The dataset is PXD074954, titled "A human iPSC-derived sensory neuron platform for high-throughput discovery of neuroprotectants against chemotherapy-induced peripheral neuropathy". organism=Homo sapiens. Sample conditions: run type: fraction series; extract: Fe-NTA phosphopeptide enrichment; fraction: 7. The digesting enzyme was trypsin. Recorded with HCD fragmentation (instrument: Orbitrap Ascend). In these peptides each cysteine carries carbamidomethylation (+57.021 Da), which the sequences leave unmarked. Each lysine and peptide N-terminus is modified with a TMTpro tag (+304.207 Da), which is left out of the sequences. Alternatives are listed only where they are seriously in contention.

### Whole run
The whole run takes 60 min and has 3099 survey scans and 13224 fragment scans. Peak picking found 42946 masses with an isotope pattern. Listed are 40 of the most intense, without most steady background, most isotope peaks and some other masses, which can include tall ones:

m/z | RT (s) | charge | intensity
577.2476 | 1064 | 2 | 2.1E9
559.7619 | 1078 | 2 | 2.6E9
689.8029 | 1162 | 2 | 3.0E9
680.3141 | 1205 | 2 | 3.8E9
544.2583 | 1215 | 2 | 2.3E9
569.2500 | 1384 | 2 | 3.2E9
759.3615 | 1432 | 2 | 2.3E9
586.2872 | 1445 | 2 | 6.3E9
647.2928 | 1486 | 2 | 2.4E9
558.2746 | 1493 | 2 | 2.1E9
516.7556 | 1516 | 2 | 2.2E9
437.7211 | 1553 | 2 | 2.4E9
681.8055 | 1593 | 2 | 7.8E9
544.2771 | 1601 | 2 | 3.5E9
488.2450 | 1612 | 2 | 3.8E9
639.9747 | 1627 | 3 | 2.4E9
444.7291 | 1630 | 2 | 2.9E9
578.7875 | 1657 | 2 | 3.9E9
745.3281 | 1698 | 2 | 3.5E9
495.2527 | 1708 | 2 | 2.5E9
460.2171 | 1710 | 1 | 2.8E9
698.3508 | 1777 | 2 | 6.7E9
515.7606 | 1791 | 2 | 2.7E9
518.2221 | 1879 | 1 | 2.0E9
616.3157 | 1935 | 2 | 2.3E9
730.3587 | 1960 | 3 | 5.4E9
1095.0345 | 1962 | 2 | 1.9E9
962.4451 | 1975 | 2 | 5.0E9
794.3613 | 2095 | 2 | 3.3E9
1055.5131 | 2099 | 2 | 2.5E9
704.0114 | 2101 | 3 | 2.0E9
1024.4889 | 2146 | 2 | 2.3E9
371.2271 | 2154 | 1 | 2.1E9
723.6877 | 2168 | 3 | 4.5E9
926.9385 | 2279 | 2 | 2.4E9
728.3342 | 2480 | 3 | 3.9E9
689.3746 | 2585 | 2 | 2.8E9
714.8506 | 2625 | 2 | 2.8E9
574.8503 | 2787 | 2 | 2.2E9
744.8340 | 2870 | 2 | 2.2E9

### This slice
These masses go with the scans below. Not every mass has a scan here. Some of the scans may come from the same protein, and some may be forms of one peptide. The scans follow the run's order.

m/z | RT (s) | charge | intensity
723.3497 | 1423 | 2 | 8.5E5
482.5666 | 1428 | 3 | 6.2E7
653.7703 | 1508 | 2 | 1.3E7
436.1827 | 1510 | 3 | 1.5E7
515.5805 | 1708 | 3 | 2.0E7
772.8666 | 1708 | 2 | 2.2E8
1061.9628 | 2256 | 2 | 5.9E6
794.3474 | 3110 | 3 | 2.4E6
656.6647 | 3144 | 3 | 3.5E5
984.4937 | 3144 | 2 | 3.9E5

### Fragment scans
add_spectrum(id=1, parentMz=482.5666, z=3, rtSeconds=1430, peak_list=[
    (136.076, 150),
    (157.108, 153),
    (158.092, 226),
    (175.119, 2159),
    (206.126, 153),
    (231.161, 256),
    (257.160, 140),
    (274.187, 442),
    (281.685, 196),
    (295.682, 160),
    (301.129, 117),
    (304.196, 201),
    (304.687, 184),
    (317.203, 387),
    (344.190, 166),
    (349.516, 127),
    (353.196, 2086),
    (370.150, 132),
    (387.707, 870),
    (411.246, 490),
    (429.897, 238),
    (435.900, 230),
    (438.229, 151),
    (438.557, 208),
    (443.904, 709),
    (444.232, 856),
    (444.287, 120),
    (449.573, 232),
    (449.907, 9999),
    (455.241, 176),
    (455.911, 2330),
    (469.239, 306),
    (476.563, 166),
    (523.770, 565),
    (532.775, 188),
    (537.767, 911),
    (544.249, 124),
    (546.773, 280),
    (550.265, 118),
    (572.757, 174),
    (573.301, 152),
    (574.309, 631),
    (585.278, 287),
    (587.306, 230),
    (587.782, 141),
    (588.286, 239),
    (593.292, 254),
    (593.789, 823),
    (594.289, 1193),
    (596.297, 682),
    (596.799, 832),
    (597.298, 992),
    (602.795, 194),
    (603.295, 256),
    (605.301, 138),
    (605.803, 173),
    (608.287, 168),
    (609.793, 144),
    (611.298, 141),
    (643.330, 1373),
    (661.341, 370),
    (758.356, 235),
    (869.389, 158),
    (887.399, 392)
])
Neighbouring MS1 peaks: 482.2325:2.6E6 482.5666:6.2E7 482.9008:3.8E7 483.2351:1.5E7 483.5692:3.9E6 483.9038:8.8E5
Best hit: REDS[Phospho]YHVR
Chance of being right: 99%
Protein: Dual specificity protein kinase CLK2 (CLK2, P49760)
Assigned peaks: 449.907 is parent-H3PO4+++ | 175.119 is y1 | 353.196 is b3++ | 643.330 is y5-H3PO4 | 537.767 is b6-H3PO4++ | 387.707 is b4-H3PO4++ | 574.309 is y4 | 411.246 is y3 | 274.187 is y2 | 887.399 is y7-H3PO4 | 469.239 is b5-H3PO4++ | 231.161 is b1++ | 758.356 is y6-H3PO4 | 587.306 is b7-H3PO4++ | 158.092 is y1-NH3 | 476.563 is parent-H2O+++ | 344.190 is b3-H2O++ | 295.682 is b2++ | 206.126 is y3++ | 157.108 is y1-H2O | 136.076 is imm. Y | 257.160 is y2-NH3 | 301.129 is int(YH)

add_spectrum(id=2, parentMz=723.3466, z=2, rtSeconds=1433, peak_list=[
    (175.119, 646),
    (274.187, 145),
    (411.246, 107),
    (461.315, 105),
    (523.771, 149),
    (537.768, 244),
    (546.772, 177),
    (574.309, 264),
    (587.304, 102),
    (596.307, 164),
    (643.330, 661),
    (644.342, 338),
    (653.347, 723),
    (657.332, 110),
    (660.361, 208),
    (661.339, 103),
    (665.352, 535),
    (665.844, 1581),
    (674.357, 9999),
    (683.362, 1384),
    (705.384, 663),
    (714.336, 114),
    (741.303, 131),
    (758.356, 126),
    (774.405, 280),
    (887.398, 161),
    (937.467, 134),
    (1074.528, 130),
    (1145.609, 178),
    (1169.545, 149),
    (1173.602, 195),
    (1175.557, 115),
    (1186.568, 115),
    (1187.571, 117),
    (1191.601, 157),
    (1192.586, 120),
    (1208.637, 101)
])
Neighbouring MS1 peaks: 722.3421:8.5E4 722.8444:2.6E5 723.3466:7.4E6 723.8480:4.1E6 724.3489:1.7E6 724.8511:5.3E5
Same neutral mass as scan 1, in a different charge state and at about the same time. The peaks in common include that scan's y1, y2, y3 and y4.
Best hit: REDS[Phospho]YHVR
Chance of being right: 99%
Protein: Dual specificity protein kinase CLK2 (CLK2, P49760)
Assigned peaks: 674.357 is parent-H3PO4++ | 705.384 is b3 | 643.330 is y5-H3PO4 | 175.119 is y1 | 774.405 is b4-H3PO4 | 574.309 is y4 | 537.768 is b6-H3PO4++ | 1173.602 is b7-H3PO4 | 887.398 is y7-H3PO4 | 274.187 is y2 | 937.467 is b5-H3PO4 | 741.303 is y5 | 1074.528 is b6-H3PO4 | 758.356 is y6-H3PO4 | 714.336 is parent-H2O++ | 411.246 is y3 | 461.315 is b1 | 587.304 is b7-H3PO4++

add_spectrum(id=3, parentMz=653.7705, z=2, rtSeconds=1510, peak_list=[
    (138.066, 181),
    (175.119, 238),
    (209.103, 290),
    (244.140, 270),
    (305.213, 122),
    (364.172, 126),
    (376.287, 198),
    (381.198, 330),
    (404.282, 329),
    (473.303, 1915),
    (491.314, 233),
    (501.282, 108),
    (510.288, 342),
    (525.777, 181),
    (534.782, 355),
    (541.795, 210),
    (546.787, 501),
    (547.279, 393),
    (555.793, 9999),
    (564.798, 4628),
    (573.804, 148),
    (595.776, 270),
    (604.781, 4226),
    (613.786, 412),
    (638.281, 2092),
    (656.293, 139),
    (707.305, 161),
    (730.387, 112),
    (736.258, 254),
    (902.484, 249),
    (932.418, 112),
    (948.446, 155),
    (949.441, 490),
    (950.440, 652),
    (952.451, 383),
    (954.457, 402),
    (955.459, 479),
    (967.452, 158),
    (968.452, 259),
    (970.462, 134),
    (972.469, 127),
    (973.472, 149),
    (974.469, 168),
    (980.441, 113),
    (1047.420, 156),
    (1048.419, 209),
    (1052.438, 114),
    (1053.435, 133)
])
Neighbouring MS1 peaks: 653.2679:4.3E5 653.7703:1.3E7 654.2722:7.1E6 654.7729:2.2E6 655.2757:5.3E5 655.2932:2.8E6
Best hit: VS[Phospho]PCHS[Phospho]R
Chance of being right: 99%
Protein: Kazrin (KAZN, Q674X7)
Assigned peaks: 604.781 is parent-H3PO4++ | 638.281 is y5-H3PO4 | 473.303 is b2-H3PO4 | 381.198 is y3-H3PO4 | 404.282 is b1 | 244.140 is y2-H3PO4 | 736.258 is y5 | 175.119 is y1 | 376.287 is a1 | 305.213 is cleaved tag | 730.387 is b4-H3PO4

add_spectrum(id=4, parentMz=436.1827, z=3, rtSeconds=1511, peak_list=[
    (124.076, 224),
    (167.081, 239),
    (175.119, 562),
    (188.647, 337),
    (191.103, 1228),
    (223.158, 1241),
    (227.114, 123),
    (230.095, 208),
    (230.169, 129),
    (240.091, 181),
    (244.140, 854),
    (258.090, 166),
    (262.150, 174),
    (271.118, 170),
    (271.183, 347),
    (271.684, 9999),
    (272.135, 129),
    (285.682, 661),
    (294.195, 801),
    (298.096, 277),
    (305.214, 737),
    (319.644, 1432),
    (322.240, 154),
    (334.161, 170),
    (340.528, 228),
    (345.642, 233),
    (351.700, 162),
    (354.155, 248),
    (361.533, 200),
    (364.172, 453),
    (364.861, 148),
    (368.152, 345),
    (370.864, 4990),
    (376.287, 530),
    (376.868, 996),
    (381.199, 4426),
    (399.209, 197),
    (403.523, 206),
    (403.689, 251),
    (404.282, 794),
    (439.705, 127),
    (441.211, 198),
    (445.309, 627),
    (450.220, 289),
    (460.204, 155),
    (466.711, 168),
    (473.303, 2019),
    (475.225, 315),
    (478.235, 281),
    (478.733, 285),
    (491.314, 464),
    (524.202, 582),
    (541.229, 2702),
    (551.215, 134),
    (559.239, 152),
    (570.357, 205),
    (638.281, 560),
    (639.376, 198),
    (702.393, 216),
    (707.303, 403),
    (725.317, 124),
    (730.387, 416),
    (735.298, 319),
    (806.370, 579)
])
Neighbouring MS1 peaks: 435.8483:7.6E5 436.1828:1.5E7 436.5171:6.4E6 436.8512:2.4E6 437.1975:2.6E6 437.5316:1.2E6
Best hit: VS[Phospho]PCHS[Phospho]R
Chance of being right: 99%
Protein: Kazrin (KAZN, Q674X7)
Assigned peaks: 381.199 is y3-H3PO4 | 541.229 is y4-H3PO4 | 473.303 is b2-H3PO4 | 319.644 is y5-H3PO4++ | 191.103 is y3-H3PO4++ | 244.140 is y2-H3PO4 | 404.282 is b1 | 305.214 is cleaved tag | 175.119 is y1 | 638.281 is y5-H3PO4 | 376.287 is a1 | 730.387 is b4-H3PO4 | 403.523 is parent-H3PO4+++ | 570.357 is b3-H3PO4 | 240.091 is y3++ | 271.118 is y4-H3PO4++

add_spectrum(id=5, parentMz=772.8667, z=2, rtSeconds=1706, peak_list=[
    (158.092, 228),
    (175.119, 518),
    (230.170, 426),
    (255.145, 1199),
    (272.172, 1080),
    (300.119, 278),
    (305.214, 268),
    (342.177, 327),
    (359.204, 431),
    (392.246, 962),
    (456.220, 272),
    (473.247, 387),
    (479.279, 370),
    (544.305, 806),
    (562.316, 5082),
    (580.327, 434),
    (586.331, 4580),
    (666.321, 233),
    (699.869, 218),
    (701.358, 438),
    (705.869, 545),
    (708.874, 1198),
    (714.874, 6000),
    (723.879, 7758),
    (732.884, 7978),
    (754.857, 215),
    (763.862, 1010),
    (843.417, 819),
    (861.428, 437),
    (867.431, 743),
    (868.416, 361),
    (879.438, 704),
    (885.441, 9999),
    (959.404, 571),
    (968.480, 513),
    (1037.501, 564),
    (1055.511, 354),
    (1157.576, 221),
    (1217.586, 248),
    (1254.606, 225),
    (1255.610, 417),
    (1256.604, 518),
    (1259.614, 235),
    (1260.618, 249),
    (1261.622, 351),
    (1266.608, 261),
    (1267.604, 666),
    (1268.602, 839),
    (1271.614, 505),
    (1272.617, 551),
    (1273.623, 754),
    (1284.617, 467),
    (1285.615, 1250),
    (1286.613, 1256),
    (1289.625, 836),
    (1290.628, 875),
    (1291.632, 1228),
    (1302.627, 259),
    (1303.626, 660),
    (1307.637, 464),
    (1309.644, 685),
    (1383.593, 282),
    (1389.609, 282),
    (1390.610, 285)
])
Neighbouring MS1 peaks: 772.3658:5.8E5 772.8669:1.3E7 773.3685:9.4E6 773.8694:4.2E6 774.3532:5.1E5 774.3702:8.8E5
Best hit: SST[Phospho]PSDINSPR
Chance of being right: 98%
Protein: Kazrin (KAZN, Q674X7)
Assigned peaks: 885.441 is y8 | 723.879 is parent-H3PO4++ | 562.316 is b3-H3PO4 | 586.331 is y5 | 255.145 is y2-NH3 | 272.172 is y2 | 763.862 is parent-H2O++ | 392.246 is b1 | 867.431 is y8-H2O | 959.404 is b6 | 175.119 is y1 | 968.480 is y9-H3PO4 | 701.358 is y6 | 861.428 is b6-H3PO4 | 359.204 is y3 | 473.247 is y4 | 479.279 is b2 | 868.416 is y8-NH3 | 1055.511 is y10-H3PO4 | 342.177 is y3-NH3 | 300.119 is int(PSD) | 456.220 is y4-NH3 | 305.214 is cleaved tag | 158.092 is y1-NH3

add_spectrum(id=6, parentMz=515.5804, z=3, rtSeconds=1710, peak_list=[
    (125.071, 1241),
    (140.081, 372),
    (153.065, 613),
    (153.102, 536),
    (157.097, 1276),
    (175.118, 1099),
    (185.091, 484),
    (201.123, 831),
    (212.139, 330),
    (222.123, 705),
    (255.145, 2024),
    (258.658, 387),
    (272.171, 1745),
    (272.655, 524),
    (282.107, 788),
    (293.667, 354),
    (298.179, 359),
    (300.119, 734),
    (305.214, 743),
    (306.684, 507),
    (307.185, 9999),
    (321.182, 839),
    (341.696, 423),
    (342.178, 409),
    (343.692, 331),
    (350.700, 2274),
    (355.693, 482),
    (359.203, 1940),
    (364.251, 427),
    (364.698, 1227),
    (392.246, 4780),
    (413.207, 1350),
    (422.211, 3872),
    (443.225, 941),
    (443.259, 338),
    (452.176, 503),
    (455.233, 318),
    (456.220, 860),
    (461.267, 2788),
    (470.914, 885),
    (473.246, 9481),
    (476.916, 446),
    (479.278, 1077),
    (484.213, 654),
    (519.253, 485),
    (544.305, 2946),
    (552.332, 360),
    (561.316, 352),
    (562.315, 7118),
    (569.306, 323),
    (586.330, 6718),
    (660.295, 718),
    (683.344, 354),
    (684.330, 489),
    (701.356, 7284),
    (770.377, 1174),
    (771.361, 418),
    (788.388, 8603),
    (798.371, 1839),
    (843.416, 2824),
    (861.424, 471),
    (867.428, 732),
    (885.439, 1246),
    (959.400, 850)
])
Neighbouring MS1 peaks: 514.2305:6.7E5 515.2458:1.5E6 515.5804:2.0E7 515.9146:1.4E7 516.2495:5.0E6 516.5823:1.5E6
The same neutral mass as scan 5, in a different charge state and at about the same time. The peaks in common include scan 5's b6, y1, y2, y3, y4, y5, y6 and y8.
Best hit: SST[Phospho]PSDINSPR
Chance of being right: 90%
Other candidates: SS[Phospho]TPSDINSPR 5%
Localization is not certain.
Protein: Kazrin (KAZN, Q674X7)
Assigned peaks (first sequence): 473.246 is y4 | 788.388 is y7 | 701.356 is y6 | 562.315 is b3-H3PO4 | 586.330 is y5 | 392.246 is b1 | 461.267 is b2-H2O | 255.145 is y2-NH3 | 359.203 is y3 | 272.171 is y2 | 157.097 is int(PS-CO) | 885.439 is y8 | 770.377 is y7-H2O | 175.118 is y1 | 479.278 is b2 | 443.225 is y8++ | 456.220 is y4-NH3 | 959.400 is b6 | 282.107 is int(PSD-H2O) | 305.214 is cleaved tag | 300.119 is int(PSD) | 867.428 is y8-H2O | 660.295 is b3 | 684.330 is y6-NH3 | 185.091 is int(PS) | 861.424 is b6-H3PO4 | 364.251 is a1 | 771.361 is y7-NH3 | 342.178 is y3-NH3 | 683.344 is y6-H2O | 293.667 is y5++ | 569.306 is y5-NH3 | 455.233 is y4-H2O

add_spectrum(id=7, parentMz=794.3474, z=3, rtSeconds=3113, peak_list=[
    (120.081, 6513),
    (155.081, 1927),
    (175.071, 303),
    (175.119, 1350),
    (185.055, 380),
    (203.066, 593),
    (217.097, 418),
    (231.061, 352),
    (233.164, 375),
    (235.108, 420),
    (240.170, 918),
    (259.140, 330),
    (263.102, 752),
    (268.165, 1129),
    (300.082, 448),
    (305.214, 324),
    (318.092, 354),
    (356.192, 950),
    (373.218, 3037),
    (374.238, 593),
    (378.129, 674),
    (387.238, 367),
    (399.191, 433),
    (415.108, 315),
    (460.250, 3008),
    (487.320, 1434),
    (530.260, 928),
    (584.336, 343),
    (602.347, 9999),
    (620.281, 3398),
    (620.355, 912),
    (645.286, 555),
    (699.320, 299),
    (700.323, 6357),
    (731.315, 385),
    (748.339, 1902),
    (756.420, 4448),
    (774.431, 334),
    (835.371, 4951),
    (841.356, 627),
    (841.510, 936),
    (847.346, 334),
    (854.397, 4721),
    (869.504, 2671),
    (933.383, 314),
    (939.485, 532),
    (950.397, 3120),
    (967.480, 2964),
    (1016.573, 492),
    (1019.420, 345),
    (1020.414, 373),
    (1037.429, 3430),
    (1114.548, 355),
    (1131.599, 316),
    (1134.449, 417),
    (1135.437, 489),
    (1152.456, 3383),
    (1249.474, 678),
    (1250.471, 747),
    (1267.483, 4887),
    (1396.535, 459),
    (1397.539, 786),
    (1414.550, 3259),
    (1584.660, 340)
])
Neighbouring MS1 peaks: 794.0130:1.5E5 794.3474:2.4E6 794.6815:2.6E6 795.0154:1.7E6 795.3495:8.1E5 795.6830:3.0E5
Best hit: S[Phospho]LDPGLFDDSDSQCSPTR
Chance of being right: 99%
Protein: Kazrin (KAZN, Q674X7)
Assigned peaks: 602.347 is b3-H3PO4 | 120.081 is imm. F | 700.323 is b3 | 835.371 is y7 | 1267.483 is y11 | 854.397 is b5 | 756.420 is b5-H3PO4 | 1037.429 is y9 | 620.281 is y5 | 1152.456 is y10 | 1414.550 is y12 | 950.397 is y8 | 373.218 is y3 | 460.250 is y4 | 967.480 is b6 | 869.504 is b6-H3PO4 | 155.081 is int(PG) | 748.339 is y6 | 487.320 is b2-H3PO4 | 175.119 is y1 | 268.165 is int(PGL) | 356.192 is y3-NH3 | 530.260 is int(PGLFD) | 263.102 is int(FD) | 1250.471 is y11-H2O isotope | 1249.474 is y11-H2O | 378.129 is int(FDD) | 841.356 is y15++ | 203.066 is int(DS) | 645.286 is int(PGLFDD) | 939.485 is a6 | 1016.573 is b7-H3PO4 | 1135.437 is y10-NH3 | 1396.535 is y12-H2O | 300.082 is int(DDS-H2O) | 235.108 is int(FD-CO) | 1134.449 is y10-H2O | 731.315 is y6-NH3 | 185.055 is int(DS-H2O) | 1020.414 is y9-H2O isotope | 1114.548 is b7 | 318.092 is int(DDS) | 231.061 is int(DD) | 1019.420 is y9-H2O | 1584.660 is y14 | 259.140 is y2-NH3 | 305.214 is cleaved tag | 1131.599 is b8-H3PO4 | 175.071 is int(DS-CO)

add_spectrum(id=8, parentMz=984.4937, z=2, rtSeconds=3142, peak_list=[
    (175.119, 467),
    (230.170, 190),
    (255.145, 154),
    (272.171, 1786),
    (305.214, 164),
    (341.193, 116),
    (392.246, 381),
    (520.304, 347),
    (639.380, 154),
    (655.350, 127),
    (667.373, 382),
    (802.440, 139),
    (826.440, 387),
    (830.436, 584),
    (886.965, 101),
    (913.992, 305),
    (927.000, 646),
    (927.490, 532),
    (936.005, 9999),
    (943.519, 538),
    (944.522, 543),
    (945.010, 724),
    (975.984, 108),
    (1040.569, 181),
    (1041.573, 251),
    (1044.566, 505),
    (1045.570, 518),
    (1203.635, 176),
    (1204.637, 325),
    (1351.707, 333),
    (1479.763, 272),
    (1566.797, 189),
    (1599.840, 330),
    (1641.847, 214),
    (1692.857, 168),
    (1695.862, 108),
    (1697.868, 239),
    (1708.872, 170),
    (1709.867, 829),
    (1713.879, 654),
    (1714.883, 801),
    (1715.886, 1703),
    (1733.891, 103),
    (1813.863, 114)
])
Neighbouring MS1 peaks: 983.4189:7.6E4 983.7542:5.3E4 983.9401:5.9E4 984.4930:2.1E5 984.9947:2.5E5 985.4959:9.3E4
Best hit: SQFYITPSTSLS[Phospho]PR
Chance of being right: 90%
Protein: YLP motif-containing protein 1 (YLPM1, P49750)
Assigned peaks: 272.171 is y2 | 830.436 is b4 | 944.522 is b5 isotope | 943.519 is b5 | 927.490 is y9-H3PO4 | 1045.570 is b6 isotope | 1044.566 is b6 | 175.119 is y1 | 826.440 is y8-H3PO4 | 667.373 is b3 | 392.246 is b1 | 520.304 is b2 | 1040.569 is y10-H3PO4 | 1203.635 is y11-H3PO4 | 305.214 is cleaved tag | 639.380 is a3 | 255.145 is y2-NH3 | 802.440 is a4 | 341.193 is y3-H3PO4 | 975.984 is parent-NH3++

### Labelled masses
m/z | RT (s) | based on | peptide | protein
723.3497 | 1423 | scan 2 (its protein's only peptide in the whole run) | REDS[Phospho]YHVR | CLK2 (rests on one peptide)
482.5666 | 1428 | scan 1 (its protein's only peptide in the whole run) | REDS[Phospho]YHVR | CLK2 (rests on one peptide)
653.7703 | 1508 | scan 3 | VS[Phospho]PCHS[Phospho]R | KAZN
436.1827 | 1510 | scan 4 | VS[Phospho]PCHS[Phospho]R | KAZN
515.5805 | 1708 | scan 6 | SST[Phospho]PSDINSPR (site uncertain) | KAZN
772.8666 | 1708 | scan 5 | SST[Phospho]PSDINSPR | KAZN
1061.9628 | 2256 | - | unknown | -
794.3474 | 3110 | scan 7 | S[Phospho]LDPGLFDDSDSQCSPTR | KAZN
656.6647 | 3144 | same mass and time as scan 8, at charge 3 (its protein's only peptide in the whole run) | SQFYITPSTSLS[Phospho]PR | YLPM1 (rests on one peptide)
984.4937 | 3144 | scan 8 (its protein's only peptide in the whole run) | SQFYITPSTSLS[Phospho]PR | YLPM1 (rests on one peptide)

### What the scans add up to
- Scans 3, 4, 5, 6 and 7: 3 peptides of Kazrin (KAZN, Q674X7). These scans cover residues 309-315, 331-341 and 400-417 of its 775 residues.